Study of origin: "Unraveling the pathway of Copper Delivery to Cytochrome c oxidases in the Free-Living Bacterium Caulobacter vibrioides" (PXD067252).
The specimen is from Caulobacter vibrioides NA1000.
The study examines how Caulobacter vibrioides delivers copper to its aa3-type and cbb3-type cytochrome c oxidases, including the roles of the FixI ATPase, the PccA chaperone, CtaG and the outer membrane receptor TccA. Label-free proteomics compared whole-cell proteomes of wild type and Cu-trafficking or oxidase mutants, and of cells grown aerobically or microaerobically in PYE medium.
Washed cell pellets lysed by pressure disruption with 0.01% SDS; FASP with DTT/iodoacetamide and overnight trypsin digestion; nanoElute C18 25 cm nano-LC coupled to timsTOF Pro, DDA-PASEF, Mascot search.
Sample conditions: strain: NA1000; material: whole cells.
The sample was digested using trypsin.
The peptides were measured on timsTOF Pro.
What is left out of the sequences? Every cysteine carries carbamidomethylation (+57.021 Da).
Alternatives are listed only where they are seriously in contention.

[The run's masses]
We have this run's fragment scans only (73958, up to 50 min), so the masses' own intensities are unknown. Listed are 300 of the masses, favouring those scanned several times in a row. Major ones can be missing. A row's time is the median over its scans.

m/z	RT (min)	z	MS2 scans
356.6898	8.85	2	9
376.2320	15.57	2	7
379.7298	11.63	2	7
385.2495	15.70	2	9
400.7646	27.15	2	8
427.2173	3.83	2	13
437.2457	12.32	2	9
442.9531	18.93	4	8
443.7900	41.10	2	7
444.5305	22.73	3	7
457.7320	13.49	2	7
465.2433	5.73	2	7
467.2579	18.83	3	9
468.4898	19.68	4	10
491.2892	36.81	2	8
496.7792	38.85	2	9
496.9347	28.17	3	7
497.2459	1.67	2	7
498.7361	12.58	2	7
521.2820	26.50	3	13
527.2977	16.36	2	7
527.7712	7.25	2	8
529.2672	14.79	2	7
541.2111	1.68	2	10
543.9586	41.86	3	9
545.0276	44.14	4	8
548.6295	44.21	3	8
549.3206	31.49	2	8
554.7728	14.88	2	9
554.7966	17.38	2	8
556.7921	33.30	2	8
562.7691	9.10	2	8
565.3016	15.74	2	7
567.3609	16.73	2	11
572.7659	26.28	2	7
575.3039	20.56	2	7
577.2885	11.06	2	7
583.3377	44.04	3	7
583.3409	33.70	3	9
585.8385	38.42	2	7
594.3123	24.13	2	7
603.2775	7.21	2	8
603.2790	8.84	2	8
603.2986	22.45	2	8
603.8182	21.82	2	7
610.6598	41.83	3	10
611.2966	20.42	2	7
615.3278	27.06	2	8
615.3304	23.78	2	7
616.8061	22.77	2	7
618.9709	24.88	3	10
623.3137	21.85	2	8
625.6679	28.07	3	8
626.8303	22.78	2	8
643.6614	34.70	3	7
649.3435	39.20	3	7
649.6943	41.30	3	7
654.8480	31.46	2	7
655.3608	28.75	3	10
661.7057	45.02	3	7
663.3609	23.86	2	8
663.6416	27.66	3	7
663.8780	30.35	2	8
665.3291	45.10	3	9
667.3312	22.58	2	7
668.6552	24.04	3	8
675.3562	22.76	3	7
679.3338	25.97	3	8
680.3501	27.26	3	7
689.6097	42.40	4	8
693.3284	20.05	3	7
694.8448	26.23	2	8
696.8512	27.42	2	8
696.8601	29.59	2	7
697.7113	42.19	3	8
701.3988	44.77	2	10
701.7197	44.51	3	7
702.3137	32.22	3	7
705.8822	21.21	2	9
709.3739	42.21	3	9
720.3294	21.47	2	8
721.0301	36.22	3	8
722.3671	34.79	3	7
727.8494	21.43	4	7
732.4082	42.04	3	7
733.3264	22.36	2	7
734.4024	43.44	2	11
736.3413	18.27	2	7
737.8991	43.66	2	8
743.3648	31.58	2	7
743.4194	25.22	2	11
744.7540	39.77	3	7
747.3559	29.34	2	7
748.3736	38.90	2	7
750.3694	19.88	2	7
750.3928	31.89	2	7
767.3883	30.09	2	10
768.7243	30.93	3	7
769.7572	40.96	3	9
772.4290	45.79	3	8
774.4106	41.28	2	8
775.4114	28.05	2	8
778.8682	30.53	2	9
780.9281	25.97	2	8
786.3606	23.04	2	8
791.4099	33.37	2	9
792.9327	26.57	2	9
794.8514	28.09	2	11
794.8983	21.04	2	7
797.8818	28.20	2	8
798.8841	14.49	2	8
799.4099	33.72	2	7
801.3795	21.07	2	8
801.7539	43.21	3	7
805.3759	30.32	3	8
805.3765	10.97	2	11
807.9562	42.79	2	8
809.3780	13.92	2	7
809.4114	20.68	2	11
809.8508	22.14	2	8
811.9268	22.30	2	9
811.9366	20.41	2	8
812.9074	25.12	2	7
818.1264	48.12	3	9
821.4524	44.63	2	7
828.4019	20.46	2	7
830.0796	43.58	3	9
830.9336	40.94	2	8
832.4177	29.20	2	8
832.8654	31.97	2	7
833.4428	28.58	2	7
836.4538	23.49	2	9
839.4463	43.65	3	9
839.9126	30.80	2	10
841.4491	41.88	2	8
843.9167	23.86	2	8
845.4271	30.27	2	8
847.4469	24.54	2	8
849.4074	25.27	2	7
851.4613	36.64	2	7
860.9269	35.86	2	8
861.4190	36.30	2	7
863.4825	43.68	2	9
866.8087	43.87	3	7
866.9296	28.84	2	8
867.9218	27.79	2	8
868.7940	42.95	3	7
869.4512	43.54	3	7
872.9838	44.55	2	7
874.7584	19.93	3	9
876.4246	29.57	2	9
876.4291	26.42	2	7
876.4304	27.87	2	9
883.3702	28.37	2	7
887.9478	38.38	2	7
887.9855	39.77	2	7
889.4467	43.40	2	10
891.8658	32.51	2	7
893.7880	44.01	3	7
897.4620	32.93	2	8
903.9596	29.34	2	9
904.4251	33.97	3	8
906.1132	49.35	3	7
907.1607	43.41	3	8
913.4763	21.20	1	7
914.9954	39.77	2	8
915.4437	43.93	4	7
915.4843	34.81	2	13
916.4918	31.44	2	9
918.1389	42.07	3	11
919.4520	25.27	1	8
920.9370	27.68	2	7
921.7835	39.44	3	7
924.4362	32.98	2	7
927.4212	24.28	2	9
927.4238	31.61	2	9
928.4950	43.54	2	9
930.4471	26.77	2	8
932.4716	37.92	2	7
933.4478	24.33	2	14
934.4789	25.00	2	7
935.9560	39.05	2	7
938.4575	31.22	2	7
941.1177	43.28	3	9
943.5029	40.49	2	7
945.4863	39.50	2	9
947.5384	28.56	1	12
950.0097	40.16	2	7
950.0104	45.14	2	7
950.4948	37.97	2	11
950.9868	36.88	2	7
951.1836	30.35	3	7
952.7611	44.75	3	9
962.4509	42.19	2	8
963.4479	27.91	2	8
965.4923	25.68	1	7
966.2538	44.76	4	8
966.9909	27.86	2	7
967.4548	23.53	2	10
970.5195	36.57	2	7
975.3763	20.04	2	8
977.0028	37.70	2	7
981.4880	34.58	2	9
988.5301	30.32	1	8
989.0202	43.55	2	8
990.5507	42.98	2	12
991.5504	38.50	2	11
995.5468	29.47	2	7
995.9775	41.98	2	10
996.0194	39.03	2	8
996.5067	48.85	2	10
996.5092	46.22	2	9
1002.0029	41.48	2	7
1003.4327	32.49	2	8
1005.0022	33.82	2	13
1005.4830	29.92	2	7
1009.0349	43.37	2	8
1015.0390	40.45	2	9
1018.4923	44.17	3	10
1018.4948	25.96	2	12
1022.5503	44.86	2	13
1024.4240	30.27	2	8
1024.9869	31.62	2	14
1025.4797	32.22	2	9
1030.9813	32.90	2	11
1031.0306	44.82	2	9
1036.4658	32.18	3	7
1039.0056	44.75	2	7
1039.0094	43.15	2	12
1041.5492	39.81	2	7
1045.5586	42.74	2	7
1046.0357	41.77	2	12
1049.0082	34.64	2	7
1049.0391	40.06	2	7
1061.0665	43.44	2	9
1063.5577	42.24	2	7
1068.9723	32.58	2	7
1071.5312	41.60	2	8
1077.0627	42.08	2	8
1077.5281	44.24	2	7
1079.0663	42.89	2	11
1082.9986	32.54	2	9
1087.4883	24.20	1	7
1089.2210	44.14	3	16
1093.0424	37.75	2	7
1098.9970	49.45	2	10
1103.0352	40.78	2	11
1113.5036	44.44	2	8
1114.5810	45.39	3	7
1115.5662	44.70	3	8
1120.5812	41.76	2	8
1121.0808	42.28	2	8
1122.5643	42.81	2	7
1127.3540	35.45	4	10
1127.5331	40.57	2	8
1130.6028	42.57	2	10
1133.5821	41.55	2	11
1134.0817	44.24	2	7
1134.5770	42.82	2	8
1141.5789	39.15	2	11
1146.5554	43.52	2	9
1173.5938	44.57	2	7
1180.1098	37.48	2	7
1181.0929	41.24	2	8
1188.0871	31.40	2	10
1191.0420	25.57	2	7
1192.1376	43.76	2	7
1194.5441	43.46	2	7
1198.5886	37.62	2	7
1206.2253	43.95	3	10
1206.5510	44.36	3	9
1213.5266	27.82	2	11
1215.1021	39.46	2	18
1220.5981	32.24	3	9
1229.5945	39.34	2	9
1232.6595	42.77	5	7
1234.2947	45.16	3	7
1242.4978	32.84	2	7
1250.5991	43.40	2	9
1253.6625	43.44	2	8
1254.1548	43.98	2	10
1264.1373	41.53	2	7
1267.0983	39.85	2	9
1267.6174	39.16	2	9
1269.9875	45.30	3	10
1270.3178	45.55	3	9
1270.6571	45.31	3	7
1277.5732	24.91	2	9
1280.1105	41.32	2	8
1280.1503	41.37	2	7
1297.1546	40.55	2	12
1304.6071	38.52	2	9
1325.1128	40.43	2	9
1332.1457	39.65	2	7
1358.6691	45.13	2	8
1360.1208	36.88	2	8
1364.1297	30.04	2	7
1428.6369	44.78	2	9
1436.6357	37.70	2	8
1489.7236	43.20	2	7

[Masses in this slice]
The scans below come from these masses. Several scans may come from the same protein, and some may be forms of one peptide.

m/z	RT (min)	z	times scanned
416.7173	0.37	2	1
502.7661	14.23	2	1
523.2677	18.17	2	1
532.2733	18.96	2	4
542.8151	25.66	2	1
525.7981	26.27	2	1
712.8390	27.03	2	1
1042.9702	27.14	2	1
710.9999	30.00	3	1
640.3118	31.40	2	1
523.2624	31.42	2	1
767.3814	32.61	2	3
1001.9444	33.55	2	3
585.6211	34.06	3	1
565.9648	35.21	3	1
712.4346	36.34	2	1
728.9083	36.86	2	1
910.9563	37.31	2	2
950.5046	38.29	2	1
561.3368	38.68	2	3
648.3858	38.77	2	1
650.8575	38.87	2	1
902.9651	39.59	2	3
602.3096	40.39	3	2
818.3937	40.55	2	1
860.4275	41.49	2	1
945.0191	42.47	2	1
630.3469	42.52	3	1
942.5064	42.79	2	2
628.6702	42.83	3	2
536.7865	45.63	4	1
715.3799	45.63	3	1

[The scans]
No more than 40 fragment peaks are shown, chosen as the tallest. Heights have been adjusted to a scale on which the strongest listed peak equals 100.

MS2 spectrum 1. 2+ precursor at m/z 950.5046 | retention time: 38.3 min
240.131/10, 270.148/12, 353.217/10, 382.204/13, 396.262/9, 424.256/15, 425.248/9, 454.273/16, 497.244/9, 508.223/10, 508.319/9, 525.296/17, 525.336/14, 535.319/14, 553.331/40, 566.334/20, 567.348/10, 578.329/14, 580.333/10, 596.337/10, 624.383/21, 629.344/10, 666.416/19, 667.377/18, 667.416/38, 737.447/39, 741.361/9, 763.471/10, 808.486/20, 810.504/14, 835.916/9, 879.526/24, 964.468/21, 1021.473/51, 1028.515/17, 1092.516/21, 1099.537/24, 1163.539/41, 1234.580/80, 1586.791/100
Peak assignments:
y4	508.223
y9	964.468
y10 +G	1021.473
y11 +A	1092.516
y12 +A	1163.539
y13 +A	1234.580
y17	1586.791
b6	553.331
b7 +L	666.416
b8 +A	737.447
b9 +A	808.486
b10 +A	879.526
y11-CH4SO	1028.515
y18-NH3^2	835.916
b6-H2O	535.319
a6	525.336
PAA internal	240.131
PAAL internal	353.217
PAALA internal	424.256
Likeliest peptide: LVTPAALAAAGATNAVDAM(+15.99)R - fairly confident

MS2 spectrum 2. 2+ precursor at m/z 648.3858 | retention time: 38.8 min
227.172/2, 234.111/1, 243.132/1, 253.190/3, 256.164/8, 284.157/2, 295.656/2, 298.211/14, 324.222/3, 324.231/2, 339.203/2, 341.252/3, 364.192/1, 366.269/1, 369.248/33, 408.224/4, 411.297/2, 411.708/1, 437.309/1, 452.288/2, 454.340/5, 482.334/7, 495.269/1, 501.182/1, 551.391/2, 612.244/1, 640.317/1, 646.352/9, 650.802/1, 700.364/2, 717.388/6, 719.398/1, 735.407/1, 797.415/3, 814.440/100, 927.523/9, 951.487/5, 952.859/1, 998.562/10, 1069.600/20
Peak assignments:
y6	646.352
y7 +A	717.388
y8 +P	814.440
y9 +L	927.523
y10 +A	998.562
y11 +A	1069.600
b2 +LI	227.172
b3 +A	298.211
b4 +A	369.248
b5 +L	482.334
y7-NH3	700.364
y8-NH3	797.415
a4	341.252
a5	454.340
IAA internal	256.164
LPAG internal	339.203
Likeliest peptide: LIAALPAGISVDR - confident

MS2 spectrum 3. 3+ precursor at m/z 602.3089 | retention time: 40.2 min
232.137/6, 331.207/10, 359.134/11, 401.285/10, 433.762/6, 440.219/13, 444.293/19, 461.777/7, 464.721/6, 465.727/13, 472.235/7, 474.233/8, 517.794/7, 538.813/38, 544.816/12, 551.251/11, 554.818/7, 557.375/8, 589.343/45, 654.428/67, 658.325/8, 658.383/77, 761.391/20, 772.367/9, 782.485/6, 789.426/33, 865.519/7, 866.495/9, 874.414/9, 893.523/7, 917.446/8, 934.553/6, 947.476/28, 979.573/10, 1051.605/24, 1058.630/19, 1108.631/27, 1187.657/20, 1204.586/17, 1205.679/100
Peak assignments:
y3 +ILR	401.285
y6 +GAE	658.383
y7 +M	789.426
b9	874.414
b5-H2O	440.219
Likeliest peptide: VGATELSDTAAMGAEILR - tentative

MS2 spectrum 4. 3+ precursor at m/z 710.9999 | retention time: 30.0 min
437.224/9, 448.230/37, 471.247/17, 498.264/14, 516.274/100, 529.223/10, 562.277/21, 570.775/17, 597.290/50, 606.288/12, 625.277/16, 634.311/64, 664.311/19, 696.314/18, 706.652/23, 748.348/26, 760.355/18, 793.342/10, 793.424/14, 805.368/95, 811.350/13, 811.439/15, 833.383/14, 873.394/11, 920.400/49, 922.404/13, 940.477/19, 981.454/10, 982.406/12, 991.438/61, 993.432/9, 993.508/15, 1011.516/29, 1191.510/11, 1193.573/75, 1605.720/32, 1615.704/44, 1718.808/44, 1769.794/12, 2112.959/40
Peak assignments:
y3 +SWR	448.230
y4 +W	634.311
y5 +N	748.348
y6 +G	805.368
y7 +D	920.400
y8 +A	991.438
y10 +AE	1191.510
y14	1615.704
b5	516.274
b8 +PPT	811.439
b9 +E	940.477
b10 +A	1011.516
b11^2 +E	570.775
b12^2 +A	606.288
y18-NH3^2	993.432
b5-H2O	498.264
b8-H2O	793.424
b10-H2O	993.508
b11-NH3^2	562.277
b12-H2O	1193.573
b12-H2O^2	597.290
b16-H2O^2	833.383
PPTEAE internal	625.277
Likeliest peptide: KQTGTPPTEAEADGNWSWR - confident

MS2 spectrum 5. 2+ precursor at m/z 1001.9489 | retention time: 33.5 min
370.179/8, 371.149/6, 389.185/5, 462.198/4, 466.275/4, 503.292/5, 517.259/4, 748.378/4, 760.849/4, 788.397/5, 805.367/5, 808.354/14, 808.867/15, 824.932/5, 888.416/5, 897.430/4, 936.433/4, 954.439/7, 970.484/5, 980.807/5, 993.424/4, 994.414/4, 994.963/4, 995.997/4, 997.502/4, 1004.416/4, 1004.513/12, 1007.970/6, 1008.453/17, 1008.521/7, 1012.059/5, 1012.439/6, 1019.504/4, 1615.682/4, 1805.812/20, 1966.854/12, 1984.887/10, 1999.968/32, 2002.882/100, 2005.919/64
Peak assignments:
y6	805.367
y14	1615.682
y14^2	808.354
b10	1012.439
b4-H2O	370.179
b4-NH3	371.149
parent-NH3^2	993.424
parent	2002.882
Likeliest peptide: QTGTPPTEAEADGNWSWR - tentative

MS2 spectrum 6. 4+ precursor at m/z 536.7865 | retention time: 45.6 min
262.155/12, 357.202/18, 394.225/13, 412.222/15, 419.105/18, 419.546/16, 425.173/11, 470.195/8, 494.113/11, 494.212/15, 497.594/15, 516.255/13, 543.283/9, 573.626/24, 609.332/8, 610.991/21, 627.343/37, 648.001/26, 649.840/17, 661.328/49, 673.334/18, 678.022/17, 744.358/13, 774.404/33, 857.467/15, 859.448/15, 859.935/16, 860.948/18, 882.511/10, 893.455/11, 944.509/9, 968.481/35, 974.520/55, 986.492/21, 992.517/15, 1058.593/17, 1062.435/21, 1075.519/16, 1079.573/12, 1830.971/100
Peak assignments:
y5	661.328
y6 +L	774.404
y8 +SL	974.520
y14^2	859.448
y15 +I	1830.971
y15^3	610.991
RPFD internal	516.255
Likeliest peptide: IAEIEVRPFDSLLMHFAR - fairly confident

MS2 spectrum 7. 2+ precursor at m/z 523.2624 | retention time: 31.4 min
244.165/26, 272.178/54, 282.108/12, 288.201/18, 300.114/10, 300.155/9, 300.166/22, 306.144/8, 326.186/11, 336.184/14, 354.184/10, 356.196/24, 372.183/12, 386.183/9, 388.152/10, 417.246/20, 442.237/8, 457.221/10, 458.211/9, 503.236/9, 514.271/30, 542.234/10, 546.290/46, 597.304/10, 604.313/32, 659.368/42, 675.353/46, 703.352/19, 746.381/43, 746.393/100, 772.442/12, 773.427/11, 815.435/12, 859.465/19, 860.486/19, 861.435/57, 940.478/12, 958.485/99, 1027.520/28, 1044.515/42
Peak assignments:
y2 +IR	288.201
y3 +E	417.246
y4 +E	546.290
y5 +I	659.368
y6 +S	746.393
y7 +D	861.435
y8 +P	958.485
b3 +SPD	300.114
y8-H2O	940.478
b3-H2O	282.108
Likeliest peptide: SPDSIEEIR - confident

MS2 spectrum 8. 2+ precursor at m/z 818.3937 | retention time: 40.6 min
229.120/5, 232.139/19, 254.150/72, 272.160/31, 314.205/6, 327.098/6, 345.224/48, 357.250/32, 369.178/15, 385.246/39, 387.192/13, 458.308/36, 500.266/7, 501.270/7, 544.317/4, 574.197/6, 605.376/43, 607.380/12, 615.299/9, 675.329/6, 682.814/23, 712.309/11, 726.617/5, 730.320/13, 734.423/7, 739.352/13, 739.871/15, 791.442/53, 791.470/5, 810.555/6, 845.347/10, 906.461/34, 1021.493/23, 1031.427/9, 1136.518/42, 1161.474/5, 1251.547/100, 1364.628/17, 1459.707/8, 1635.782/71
Peak assignments:
y2 +GR	232.139
y3 +I	345.224
y4 +L	458.308
y5 +F	605.376
y6 +E	734.423
y7 +G	791.442
y8 +D	906.461
y9 +D	1021.493
y10 +D	1136.518
y11 +D	1251.547
y12 +I	1364.628
y12^2	682.814
y13^2 +L	739.352
b3 +ASL	272.160
b4 +I	385.246
b5 +D	500.266
b6 +D	615.299
b7 +D	730.320
b8 +D	845.347
b10 +GE	1031.427
y13-H2O	1459.707
b3-H2O	254.150
b7-H2O	712.309
a4	357.250
parent	1635.782
ID internal	229.120
SLI internal	314.205
Likeliest peptide: ASLIDDDDGEFLIGR - confident

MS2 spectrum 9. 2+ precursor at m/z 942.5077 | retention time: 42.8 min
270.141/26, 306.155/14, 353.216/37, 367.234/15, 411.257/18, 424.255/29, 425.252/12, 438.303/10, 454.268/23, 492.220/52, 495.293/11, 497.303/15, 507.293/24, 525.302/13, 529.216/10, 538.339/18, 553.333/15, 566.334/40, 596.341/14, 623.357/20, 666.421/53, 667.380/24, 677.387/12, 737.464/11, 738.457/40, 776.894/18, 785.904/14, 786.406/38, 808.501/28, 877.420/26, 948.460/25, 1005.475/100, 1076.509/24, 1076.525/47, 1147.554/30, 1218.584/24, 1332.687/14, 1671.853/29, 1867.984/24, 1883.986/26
Against scan 1, the neutral mass is about 15.99 Da lighter. Recurring here: that scan's b6, b7, b8 and b9. Shifted by that mass: that scan's y4 to 492.220, y9 to 948.460, y10 to 1005.475, y11 to 1076.509, y12 to 1147.554.
Peak assignments:
y2 +MR	306.155
y4 +DA	492.220
y8	877.420
y9 +A	948.460
y10 +G	1005.475
y11 +A	1076.509
y12 +A	1147.554
y13 +A	1218.584
y17^2	785.904
y18 +T	1671.853
b4	411.257
b6 +AA	553.333
b7 +L	666.421
b8 +A	737.464
b9 +A	808.501
y17-H2O^2	776.894
PAAL internal	353.216
PAALA internal	424.255
PAALAA internal	495.293
Likeliest peptide: LVTPAALAAAGATNAVDAMR - confident

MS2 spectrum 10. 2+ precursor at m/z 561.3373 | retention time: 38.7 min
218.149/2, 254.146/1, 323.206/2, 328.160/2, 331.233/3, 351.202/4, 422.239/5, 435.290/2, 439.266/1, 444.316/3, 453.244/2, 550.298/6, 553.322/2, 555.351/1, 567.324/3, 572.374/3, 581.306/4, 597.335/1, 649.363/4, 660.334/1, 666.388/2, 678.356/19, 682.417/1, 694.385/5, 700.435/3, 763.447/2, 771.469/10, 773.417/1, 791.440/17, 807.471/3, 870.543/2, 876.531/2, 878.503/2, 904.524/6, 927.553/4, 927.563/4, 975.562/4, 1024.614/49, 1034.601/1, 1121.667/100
Peak assignments:
y2 +AK	218.149
y3 +L	331.233
y4 +L	444.316
y5 +Q	572.374
y6 +Q	700.435
y7 +A	771.469
y8 +V	870.543
y9 +G	927.563
y10 +P	1024.614
b4	351.202
b5 +A	422.239
b6 +Q	550.298
b7 +Q	678.356
b8 +L	791.440
b9 +L	904.524
b10 +A	975.562
y5-NH3	555.351
a4	323.206
a8	763.447
a9	876.531
parent	1121.667
AQQ internal	328.160
PGVAQ internal	453.244
PGVAQQ internal	581.306
Likeliest peptide: PPGVAQQLLAK - confident

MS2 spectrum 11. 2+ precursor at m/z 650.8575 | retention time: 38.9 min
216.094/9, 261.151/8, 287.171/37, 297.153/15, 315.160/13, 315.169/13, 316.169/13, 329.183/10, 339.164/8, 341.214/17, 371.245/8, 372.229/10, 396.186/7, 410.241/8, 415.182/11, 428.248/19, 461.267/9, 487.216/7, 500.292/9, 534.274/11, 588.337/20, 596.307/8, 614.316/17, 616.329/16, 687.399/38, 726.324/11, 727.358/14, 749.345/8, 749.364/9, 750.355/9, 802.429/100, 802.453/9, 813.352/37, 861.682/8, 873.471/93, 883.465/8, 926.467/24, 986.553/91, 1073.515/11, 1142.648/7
Peak assignments:
y5	588.337
y6 +V	687.399
y7 +D	802.429
y8 +A	873.471
y9 +L	986.553
y11 +GV	1142.648
b3 +SAG	216.094
b4 +V	315.169
b5 +L	428.248
b7 +AD	614.316
b4-H2O	297.153
b5-H2O	410.241
b7-H2O	596.307
a4	287.171
DVAE internal	415.182
Likeliest peptide: SAGVLADVAEQLK - confident

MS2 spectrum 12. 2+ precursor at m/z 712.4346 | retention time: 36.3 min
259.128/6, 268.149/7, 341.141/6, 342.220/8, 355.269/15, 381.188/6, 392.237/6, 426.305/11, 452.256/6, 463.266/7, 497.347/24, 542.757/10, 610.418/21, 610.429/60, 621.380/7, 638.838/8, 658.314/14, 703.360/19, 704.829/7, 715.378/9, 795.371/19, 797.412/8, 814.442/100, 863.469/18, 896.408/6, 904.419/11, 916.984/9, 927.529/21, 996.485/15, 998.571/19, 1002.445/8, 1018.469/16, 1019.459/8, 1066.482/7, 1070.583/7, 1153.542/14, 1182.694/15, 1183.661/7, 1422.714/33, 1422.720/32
Relative to scan 2, the neutral mass is about 128.10 Da heavier. The peaks in common include scan 2's y8, y9 and y10. Shifted by that mass: that scan's b2 to 355.269 (b3 here), b3 to 426.305 (b4 here), b4 to 497.347 (b5 here), b5 to 610.429 (b6 here).
Peak assignments:
y8	814.442
y9 +L	927.529
y10 +A	998.571
y12 +IA	1182.694
b3 +KLI	355.269
b4 +A	426.305
b5 +A	497.347
b6 +L	610.429
y8-NH3	797.412
Likeliest peptide: KLIAALPAGISVDR - fairly confident

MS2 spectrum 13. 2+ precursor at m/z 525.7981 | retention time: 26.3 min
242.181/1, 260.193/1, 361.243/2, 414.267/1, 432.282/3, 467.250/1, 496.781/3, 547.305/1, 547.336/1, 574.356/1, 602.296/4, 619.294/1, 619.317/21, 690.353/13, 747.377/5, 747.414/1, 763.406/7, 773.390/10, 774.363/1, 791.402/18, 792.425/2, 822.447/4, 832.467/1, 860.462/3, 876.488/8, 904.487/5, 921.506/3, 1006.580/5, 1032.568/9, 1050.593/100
Peak assignments:
y2 +LK	260.193
y3 +T	361.243
y4 +A	432.282
y5 +D	547.305
b5	619.317
b6 +A	690.353
b7 +T	791.402
b8 +L	904.487
y4-H2O	414.267
y8-H2O	876.488
b5-NH3	602.296
b7-H2O	773.390
a7	763.406
parent	1050.593
Likeliest peptide: RLFSDATLK - confident

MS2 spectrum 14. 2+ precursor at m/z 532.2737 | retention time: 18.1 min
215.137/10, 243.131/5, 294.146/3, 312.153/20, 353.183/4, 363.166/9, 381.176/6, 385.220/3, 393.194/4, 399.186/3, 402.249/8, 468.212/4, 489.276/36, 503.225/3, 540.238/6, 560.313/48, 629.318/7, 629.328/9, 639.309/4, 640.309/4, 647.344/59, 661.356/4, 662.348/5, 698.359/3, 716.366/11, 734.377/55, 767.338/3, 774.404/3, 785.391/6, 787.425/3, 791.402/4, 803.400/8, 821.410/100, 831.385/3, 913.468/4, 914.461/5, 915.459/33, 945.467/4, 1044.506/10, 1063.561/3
Peak assignments:
y3 +NIR	402.249
y4 +S	489.276
y5 +A	560.313
y6 +S	647.344
y7 +S	734.377
y8 +S	821.410
b2 +EL	243.131
y3-NH3	385.220
y6-H2O	629.328
y7-H2O	716.366
y8-H2O	803.400
b3-H2O	312.153
b4-H2O	399.186
a2	215.137
Likeliest peptide: ELSSSASNIR - confident

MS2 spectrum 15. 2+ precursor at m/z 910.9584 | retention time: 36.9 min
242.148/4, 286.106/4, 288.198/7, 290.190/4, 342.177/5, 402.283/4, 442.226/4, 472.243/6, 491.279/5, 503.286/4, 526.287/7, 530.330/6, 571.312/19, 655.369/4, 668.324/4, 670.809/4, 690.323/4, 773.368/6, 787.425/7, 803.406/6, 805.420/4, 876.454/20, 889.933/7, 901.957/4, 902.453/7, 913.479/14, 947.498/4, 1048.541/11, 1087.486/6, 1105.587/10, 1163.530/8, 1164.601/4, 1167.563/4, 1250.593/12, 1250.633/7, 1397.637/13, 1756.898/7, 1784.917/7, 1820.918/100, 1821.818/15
Peak assignments:
y2 +LR	288.198
y4 +EI	530.330
y7 +M(+15.99)GA	805.420
y8 +A	876.454
y9 +A	947.498
y10 +T	1048.541
y12 +SD	1250.593
b6	571.312
b8 +SD	773.368
b12	1163.530
y7-H2O	787.425
parent-H2O^2	901.957
parent-NH3^2	902.453
Likeliest peptide: VGATELSDTAAM(+15.99)GAEILR - leaning; else VGATELSDTASMGAEILR - doubtful
The fragments do not clearly separate these candidates.

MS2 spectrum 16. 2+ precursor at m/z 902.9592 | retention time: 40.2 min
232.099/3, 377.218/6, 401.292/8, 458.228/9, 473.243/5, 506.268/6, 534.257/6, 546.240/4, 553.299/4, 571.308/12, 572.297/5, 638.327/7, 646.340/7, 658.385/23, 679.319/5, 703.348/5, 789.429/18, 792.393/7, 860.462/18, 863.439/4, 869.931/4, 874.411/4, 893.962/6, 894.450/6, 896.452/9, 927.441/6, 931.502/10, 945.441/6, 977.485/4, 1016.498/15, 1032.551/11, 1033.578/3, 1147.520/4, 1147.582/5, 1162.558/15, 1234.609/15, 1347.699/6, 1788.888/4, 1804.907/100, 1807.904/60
Peak assignments:
y3 +ILR	401.292
y6 +GAE	658.385
y7 +M	789.429
y8 +A	860.462
y9 +A	931.502
y10 +T	1032.551
y11 +D	1147.582
y12 +S	1234.609
y13 +L	1347.699
b5	458.228
b6 +L	571.308
b9 +SDT	874.411
b10 +A	945.441
b11 +A	1016.498
b12 +M	1147.520
b6-H2O	553.299
b10-H2O	927.441
parent-H2O^2	893.962
parent-NH3^2	894.450
parent	1804.907
Likeliest peptide: VGATELSDTAAMGAEILR - confident

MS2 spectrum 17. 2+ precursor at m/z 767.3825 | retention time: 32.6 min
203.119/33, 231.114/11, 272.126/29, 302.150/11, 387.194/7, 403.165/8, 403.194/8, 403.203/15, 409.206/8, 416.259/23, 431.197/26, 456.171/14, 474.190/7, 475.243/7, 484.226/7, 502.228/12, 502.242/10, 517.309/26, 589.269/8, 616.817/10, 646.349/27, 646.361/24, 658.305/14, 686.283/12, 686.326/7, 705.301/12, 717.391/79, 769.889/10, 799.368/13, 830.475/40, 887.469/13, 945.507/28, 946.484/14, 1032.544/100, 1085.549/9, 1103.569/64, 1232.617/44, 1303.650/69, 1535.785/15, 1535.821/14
Peak assignments:
y3 +QLR	416.259
y4 +T	517.309
y5 +E	646.349
y6 +A	717.391
y7 +L	830.475
y8 +D	945.507
y9 +S	1032.544
y10 +A	1103.569
y11 +E	1232.617
y11^2	616.817
y12 +A	1303.650
b2 +MV	231.114
b3 +A	302.150
b4 +E	431.197
b5 +A	502.228
b6 +S	589.269
y10-H2O	1085.549
b5-H2O	484.226
b7-H2O	686.283
b8-H2O	799.368
a2	203.119
a4	403.203
AEA internal	272.126
Likeliest peptide: MVAEASDLAETQLR - confident

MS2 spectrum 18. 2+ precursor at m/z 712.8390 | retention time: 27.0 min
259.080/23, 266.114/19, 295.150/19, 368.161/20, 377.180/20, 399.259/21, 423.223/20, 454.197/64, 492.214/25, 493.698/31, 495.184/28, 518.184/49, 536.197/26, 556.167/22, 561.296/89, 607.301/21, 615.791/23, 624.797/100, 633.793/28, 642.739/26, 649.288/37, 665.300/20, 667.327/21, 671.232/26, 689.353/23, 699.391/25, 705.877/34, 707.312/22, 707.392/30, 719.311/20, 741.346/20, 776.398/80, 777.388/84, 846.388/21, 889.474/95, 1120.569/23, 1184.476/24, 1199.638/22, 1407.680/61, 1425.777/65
Peak assignments:
y5	561.296
y6 +Q	689.353
y7 +S	776.398
y8 +L	889.474
y11^2 +M(+15.99)ET	633.793
b5	536.197
b6 +L	649.288
y11-H2O^2	624.797
b5-H2O	518.184
Likeliest peptide: SAM(+15.99)ETLSQSLDAR - fairly confident

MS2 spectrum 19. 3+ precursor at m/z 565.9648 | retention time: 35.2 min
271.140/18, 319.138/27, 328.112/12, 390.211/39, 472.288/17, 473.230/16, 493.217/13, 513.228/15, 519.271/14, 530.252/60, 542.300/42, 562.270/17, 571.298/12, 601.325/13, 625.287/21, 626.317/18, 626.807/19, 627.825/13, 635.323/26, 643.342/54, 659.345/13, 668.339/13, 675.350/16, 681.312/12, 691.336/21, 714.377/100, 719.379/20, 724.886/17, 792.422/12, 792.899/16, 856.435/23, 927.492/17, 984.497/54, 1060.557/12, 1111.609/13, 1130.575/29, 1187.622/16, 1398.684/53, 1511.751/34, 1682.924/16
Peak assignments:
y6	719.379
y7 +H	856.435
y10^2 +GVE	571.298
y11^2 +Q	635.323
y12 +E	1398.684
y13 +I	1511.751
y5-CH4SO	542.300
y11-H2O^2	626.317
y11-NH3^2	626.807
y12-NH3^2	691.336
Likeliest peptide: IAIEQGVEHLM(+15.99)NAVR - fairly confident

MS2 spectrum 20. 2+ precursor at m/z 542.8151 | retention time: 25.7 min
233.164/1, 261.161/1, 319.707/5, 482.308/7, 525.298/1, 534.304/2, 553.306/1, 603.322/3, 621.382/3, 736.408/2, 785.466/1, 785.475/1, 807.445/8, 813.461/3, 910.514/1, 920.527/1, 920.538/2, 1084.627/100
Peak assignments:
y4	482.308
y5^2 +R	319.707
b2 +FL	261.161
b5 +ADR	603.322
b7 +PL	813.461
b8 +P	910.514
y5-NH3	621.382
y6-NH3	736.408
y7-NH3	807.445
y8-NH3	920.527
a2	233.164
a7	785.466
parent-NH3^2	534.304
parent	1084.627
Likeliest peptide: FLADRPLPR - confident

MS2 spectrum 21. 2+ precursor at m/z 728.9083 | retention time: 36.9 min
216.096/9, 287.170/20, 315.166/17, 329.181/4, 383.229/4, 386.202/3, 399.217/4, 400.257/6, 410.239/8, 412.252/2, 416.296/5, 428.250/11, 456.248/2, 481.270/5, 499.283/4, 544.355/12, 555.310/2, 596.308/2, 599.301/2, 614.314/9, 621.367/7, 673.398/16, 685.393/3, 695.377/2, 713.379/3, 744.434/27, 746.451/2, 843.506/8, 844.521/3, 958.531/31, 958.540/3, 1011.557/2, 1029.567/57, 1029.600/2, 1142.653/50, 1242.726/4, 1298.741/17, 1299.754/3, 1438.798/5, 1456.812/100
Compared with scan 11, this peptide measures about 156.10 Da heavier. Shared peaks include that scan's b3, b4, b5 and b7. Shifted by that mass: scan 11's y5 to 744.434 (y6 here), y6 to 843.506 (y7 here), y7 to 958.531 (y8 here), y8 to 1029.567 (y9 here), y9 to 1142.653 (y10 here).
Peak assignments:
y3 +LKR	416.296
y4 +Q	544.355
y5 +E	673.398
y6 +A	744.434
y7 +V	843.506
y8 +D	958.531
y9 +A	1029.567
y10 +L	1142.653
y11^2 +V	621.367
y12 +G	1298.741
y13^2 +A	685.393
b3 +SAG	216.096
b4 +V	315.166
b5 +L	428.250
b6 +A	499.283
b7 +D	614.314
b8 +V	713.379
y9-H2O	1011.557
b5-H2O	410.239
b7-H2O	596.308
b8-H2O	695.377
a4	287.170
a5	400.257
parent	1456.812
y12+i	1299.754
Likeliest peptide: SAGVLADVAEQLKR - confident

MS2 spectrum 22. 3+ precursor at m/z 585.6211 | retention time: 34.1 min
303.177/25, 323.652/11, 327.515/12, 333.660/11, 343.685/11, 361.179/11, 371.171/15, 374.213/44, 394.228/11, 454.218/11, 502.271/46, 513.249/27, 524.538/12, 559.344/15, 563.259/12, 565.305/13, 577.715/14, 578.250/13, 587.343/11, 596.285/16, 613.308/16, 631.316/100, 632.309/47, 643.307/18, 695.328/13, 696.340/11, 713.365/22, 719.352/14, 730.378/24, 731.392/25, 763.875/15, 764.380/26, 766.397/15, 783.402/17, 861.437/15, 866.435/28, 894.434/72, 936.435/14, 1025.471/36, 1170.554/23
Peak assignments:
y3 +GAR	303.177
y4 +A	374.213
y5 +Q	502.271
y6 +E	631.316
y7 +V	730.378
y8 +M	861.437
y14^2	763.875
b6	695.328
b8 +AQ	894.434
b9 +M	1025.471
b9^2	513.249
y6-H2O	613.308
y7-NH3	713.365
a8	866.435
y14^2+i	764.380
Likeliest peptide: DIIEHSAQMVEQAGAR - confident

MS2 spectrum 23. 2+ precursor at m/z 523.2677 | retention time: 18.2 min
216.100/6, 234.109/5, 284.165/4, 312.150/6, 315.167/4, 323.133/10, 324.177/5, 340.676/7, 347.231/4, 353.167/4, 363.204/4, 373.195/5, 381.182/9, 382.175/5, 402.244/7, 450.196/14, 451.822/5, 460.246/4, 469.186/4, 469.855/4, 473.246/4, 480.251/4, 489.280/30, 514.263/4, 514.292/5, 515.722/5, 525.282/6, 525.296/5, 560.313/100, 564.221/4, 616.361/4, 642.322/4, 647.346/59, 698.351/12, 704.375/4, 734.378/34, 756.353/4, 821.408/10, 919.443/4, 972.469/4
Compared with scan 14, the neutral mass is about 18.01 Da lighter. The peaks in common include scan 14's y3, y4, y5, y6, y7 and y8.
Peak assignments:
y3 +NIR	402.244
y4 +S	489.280
y5 +A	560.313
y6 +S	647.346
y6^2	324.177
y7 +S	734.378
y8 +S	821.408
y6-H2O^2	315.167
parent-H2O^2	514.263
Likeliest peptide: (-18.01)-ELSSSASNIR - leaning

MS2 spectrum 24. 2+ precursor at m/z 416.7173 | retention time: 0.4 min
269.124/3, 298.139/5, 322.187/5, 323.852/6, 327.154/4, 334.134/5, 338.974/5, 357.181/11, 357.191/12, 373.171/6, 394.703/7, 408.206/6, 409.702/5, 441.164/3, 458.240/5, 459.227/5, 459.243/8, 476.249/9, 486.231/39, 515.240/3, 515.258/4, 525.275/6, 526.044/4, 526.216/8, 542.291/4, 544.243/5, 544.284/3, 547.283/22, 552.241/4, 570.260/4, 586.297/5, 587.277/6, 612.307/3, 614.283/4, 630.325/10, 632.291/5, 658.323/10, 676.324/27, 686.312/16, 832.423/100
Peak assignments:
y4	476.249
y5 +A	547.283
y6 +E	676.324
b3 +REA	357.191
b4 +E	486.231
b5 +T	587.277
b6 +A	658.323
y4-H2O	458.240
y4-NH3	459.227
b2-NH3	269.124
b5-NH3	570.260
a6	630.325
parent-NH3^2	408.206
parent	832.423
AETA internal	373.171
Likeliest peptide: REAETAR - confident

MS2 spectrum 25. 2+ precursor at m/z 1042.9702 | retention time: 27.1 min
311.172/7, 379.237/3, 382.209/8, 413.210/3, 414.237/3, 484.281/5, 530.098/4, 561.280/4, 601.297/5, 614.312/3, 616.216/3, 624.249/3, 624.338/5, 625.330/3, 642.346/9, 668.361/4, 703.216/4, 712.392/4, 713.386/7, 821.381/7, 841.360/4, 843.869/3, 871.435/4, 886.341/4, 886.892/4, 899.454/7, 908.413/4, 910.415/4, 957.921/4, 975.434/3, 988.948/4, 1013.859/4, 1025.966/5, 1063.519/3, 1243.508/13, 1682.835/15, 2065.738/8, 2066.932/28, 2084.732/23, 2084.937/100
Peak assignments:
y8	821.381
y9 +S	908.413
y12 +GYD	1243.508
y19^2	957.921
b7	642.346
b8 +A	713.386
b10 +EG	899.454
b4-H2O	311.172
b5-H2O	382.209
b7-H2O	624.338
b7-NH3	625.330
parent	2084.937
Likeliest peptide: VAASALQ(+0.98)AEGYDSSSSDGNVR - fairly confident

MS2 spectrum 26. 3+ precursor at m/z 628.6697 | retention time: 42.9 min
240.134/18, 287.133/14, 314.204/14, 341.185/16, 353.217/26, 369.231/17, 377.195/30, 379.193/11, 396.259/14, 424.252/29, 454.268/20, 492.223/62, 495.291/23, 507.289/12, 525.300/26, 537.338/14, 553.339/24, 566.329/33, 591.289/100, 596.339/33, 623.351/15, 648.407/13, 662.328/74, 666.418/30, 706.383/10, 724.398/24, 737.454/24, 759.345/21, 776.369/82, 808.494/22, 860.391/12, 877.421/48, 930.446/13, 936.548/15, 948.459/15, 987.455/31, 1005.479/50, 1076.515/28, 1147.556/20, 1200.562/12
Same neutral mass as scan 9, at another charge and at about the same time. The peaks in common include that scan's b8, b9, y4, y8, y9, y10, y11 and y12.
Peak assignments:
y3 +AMR	377.195
y4 +D	492.223
y5 +V	591.289
y6 +A	662.328
y7 +N	776.369
y8 +T	877.421
y9 +A	948.459
y10 +G	1005.479
y11 +A	1076.515
y12 +A	1147.556
b3 +LVT	314.204
b6 +PAA	553.339
b7 +L	666.418
b8 +A	737.454
b9 +A	808.494
b11 +AG	936.548
y7-NH3	759.345
y8-NH3	860.391
y9-H2O	930.446
y10-H2O	987.455
y13-H2O	1200.562
b7-H2O	648.407
PAA internal	240.134
ATN internal	287.133
TPAA internal	341.185
PAAL internal	353.217
PAALAA internal	495.291
Likeliest peptide: LVTPAALAAAGATNAVDAMR - confident

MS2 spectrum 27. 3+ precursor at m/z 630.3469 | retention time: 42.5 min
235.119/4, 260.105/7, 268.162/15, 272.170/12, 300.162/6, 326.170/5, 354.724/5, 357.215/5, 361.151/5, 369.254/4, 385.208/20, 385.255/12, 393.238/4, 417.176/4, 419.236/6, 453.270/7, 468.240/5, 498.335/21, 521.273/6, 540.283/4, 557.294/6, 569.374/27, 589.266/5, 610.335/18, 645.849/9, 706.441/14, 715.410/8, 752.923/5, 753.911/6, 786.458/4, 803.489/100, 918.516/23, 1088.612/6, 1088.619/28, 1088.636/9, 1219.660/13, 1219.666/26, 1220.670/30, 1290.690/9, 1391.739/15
Peak assignments:
y2 +PR	272.170
y3 +L	385.255
y4 +L	498.335
y5 +A	569.374
y6 +H	706.441
y7 +P	803.489
y8 +D	918.516
y10 +GI	1088.619
y11 +M	1219.660
y11^2	610.335
y12 +A	1290.690
y12^2	645.849
y13 +T	1391.739
y14^2 +I	752.923
b4	385.208
y7-NH3	786.458
a4	357.215
PH internal	235.119
AMG internal	260.105
IDP internal	326.170
TAMG internal	361.151
MGID internal	417.176
Likeliest peptide: LAAEITAMGIDPHALLPR - confident

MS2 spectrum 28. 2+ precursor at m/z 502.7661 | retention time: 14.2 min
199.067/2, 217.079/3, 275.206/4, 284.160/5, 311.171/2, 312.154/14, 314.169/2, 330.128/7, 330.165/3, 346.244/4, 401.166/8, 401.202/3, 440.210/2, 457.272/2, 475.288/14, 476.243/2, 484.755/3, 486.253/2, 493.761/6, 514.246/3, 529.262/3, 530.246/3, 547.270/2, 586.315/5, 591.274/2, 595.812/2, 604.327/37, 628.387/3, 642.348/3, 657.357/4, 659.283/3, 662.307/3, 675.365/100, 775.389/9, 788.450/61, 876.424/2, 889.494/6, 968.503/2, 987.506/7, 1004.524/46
Peak assignments:
y2 +KK	275.206
y3 +A	346.244
y4 +E	475.288
y5 +E	604.327
y6 +A	675.365
y7 +L	788.450
y8 +T	889.494
b2 +DT	217.079
b3 +L	330.165
b4 +A	401.202
b5 +E	530.246
b6 +E	659.283
y4-H2O	457.272
y5-H2O	586.315
y6-H2O	657.357
b2-H2O	199.067
b3-H2O	312.154
parent-H2O^2	493.761
parent	1004.524
LAE internal	314.169
AEE internal	330.128
AEEA internal	401.166
Likeliest peptide: DTLAEEAKK - confident
Looks chimeric with: KVLADEATR (2+, m/z 501.78): y4 476.243, y5 591.274, y6 662.307, y7 775.389

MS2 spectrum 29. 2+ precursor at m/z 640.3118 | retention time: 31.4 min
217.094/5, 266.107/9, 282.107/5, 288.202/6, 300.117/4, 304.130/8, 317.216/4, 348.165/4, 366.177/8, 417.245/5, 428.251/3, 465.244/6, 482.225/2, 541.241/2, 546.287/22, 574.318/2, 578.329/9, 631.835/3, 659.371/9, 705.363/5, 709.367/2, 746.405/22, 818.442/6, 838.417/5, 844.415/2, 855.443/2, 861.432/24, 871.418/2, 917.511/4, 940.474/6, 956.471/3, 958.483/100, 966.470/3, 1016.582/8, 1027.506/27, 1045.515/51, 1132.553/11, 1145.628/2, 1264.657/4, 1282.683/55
Compared with scan 7, this peptide measures about 234.10 Da heavier. The peaks in common include that scan's y2, y3, y4, y5, y6, y7 and y8.
Peak assignments:
y2 +IR	288.202
y3 +E	417.245
y4 +E	546.287
y5 +I	659.371
y6 +S	746.405
y7 +D	861.432
y8 +P	958.483
y9 +S	1045.515
y10 +S	1132.553
y8-H2O	940.474
y9-H2O	1027.506
b2-H2O	217.094
b3-H2O	304.130
SPD-H2O internal	282.107
SPD internal	300.117
Likeliest peptide: FSSPDSIEEIR - confident

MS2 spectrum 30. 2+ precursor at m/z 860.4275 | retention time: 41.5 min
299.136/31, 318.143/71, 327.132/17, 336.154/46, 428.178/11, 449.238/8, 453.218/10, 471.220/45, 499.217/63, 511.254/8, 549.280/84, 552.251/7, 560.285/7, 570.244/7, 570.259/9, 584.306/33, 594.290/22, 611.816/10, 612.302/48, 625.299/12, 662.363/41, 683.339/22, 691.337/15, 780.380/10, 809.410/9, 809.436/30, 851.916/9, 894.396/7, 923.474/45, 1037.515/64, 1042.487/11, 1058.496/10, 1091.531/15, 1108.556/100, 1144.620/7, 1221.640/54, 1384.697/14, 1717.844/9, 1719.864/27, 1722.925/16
Peak assignments:
y4	549.280
y5 +I	662.363
y6 +F	809.436
y7 +N	923.474
y8 +N	1037.515
y9 +A	1108.556
y10 +I	1221.640
y11 +Y	1384.697
b3 +ATY	336.154
b4 +Y	499.217
b5 +I	612.302
b6 +A	683.339
b9 +NNF	1058.496
y9-NH3	1091.531
b3-H2O	318.143
b5-H2O	594.290
b8-NH3	894.396
a4	471.220
a5	584.306
parent-NH3^2	851.916
YY-CO internal	299.136
YY internal	327.132
TYY internal	428.178
YYIA internal	511.254
Likeliest peptide: ATYYIANNFICLTR - confident

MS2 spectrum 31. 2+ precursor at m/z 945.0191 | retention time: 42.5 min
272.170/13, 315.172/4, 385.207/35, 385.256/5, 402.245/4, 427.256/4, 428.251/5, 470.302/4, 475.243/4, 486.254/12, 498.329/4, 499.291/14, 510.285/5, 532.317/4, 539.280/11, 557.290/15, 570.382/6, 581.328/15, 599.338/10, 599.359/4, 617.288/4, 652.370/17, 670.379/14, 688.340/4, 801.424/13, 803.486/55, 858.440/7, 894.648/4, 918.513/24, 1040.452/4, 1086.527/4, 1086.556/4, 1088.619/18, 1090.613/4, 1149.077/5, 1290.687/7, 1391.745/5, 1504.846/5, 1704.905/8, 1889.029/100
The same neutral mass as scan 27, in a different charge state and at about the same time. Recurring here: that scan's b4, y2, y3, y7, y8, y10, y12 and y13.
Peak assignments:
y2 +PR	272.170
y3 +L	385.256
y7	803.486
y8 +D	918.513
y10 +GI	1088.619
y12 +AM	1290.687
y13 +T	1391.745
y16 +AEI	1704.905
b4	385.207
b6 +IT	599.338
b7 +A	670.379
b8 +M	801.424
b9 +G	858.440
b11 +ID	1086.556
b6-H2O	581.328
b7-H2O	652.370
parent	1889.029
Likeliest peptide: LAAEITAMGIDPHALLPR - confident

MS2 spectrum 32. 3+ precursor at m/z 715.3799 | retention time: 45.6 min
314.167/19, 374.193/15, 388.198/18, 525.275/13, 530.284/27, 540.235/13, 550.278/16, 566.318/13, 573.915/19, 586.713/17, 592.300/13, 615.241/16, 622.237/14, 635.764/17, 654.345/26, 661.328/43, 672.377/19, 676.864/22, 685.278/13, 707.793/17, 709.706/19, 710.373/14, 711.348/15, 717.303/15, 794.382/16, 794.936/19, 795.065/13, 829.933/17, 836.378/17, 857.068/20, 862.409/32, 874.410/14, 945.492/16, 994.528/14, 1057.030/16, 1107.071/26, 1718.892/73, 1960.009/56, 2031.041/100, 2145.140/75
Peak assignments:
y4	530.284
y5 +M	661.328
y13^2	794.936
y16 +EIE	1960.009
y17 +A	2031.041
b3 +IAE	314.167
b12-H2O^2	676.864
parent-NH3^3	709.706
Likeliest peptide: IAEIEVRPFDSLLMHFAR - fairly confident

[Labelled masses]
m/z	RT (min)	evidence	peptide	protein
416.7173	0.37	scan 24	REAETAR	tipN
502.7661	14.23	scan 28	DTLAEEAKK	tipN
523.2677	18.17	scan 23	(-18.01)-ELSSSASNIR (uncertain)	Glycosyltransferase family 1 protein (A0A0H3J1H3), if the peptide is right
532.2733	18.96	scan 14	ELSSSASNIR	Glycosyltransferase family 1 protein (A0A0H3J1H3)
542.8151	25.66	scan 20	FLADRPLPR	Glycosyltransferase family 1 protein (A0A0H3J1H3)
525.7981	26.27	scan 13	RLFSDATLK	tipN
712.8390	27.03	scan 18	SAM(+15.99)ETLSQSLDAR	tipN
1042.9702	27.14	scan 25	VAASALQ(+0.98)AEGYDSSSSDGNVR	Glycosyltransferase family 1 protein (A0A0H3J1H3)
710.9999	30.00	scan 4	KQTGTPPTEAEADGNWSWR	tipN
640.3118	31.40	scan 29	FSSPDSIEEIR	Glycosyltransferase family 1 protein (A0A0H3J1H3)
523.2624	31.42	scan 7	SPDSIEEIR	Glycosyltransferase family 1 protein (A0A0H3J1H3)
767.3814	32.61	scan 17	MVAEASDLAETQLR	tipN
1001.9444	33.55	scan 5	QTGTPPTEAEADGNWSWR (uncertain)	tipN, if the peptide is right
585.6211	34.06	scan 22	DIIEHSAQMVEQAGAR	tipN
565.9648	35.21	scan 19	IAIEQGVEHLM(+15.99)NAVR	tipN
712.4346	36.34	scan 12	KLIAALPAGISVDR	Glycosyltransferase family 1 protein (A0A0H3J1H3)
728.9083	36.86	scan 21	SAGVLADVAEQLKR	Glycosyltransferase family 1 protein (A0A0H3J1H3)
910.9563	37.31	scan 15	VGATELSDTAAM(+15.99)GAEILR (uncertain)	tipN, if the peptide is right
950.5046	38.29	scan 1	LVTPAALAAAGATNAVDAM(+15.99)R	tipN
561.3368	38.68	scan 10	PPGVAQQLLAK	coaD
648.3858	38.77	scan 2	LIAALPAGISVDR	Glycosyltransferase family 1 protein (A0A0H3J1H3)
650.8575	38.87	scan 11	SAGVLADVAEQLK	Glycosyltransferase family 1 protein (A0A0H3J1H3)
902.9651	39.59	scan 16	VGATELSDTAAMGAEILR	tipN
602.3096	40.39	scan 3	VGATELSDTAAMGAEILR (uncertain)	tipN, if the peptide is right
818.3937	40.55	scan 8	ASLIDDDDGEFLIGR	CCNA_03506
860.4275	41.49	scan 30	ATYYIANNFICLTR	Glycosyltransferase family 1 protein (A0A0H3J1H3)
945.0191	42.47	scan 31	LAAEITAMGIDPHALLPR	tipN
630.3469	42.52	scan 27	LAAEITAMGIDPHALLPR	tipN
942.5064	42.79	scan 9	LVTPAALAAAGATNAVDAMR	tipN
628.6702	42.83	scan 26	LVTPAALAAAGATNAVDAMR	tipN
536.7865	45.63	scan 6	IAEIEVRPFDSLLMHFAR	coaD
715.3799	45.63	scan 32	IAEIEVRPFDSLLMHFAR	coaD

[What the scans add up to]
- Scans 1, 4, 9, 13, 16, 17, 18, 19, 22, 24, 26, 27, 28 and 31: 11 peptides of Polar localization protein TipN (tipN, A0A0H3C899). These scans cover residues 72-78, 224-243, 297-309, 323-336, 433-450, 472-480, 556-571, 617-631, 733-751, 771-788 and 824-832 of its 882 residues. Scans 3, 5 and 15 may belong here too.
- Scans 2, 7, 11, 12, 14, 20, 21, 25, 29 and 30: 10 peptides of Glycosyltransferase family 1 protein (CCNA_03922, A0A0H3J1H3). These scans cover residues 23-36, 62-72, 207-246, 262-275 and 336-349 of its 353 residues. Scan 23 may belong here too.
- Scans 6, 10 and 32: 2 peptides of Phosphopantetheine adenylyltransferase (coaD, B8GVE7). These scans cover residues 64-81 and 149-159 of its 163 residues.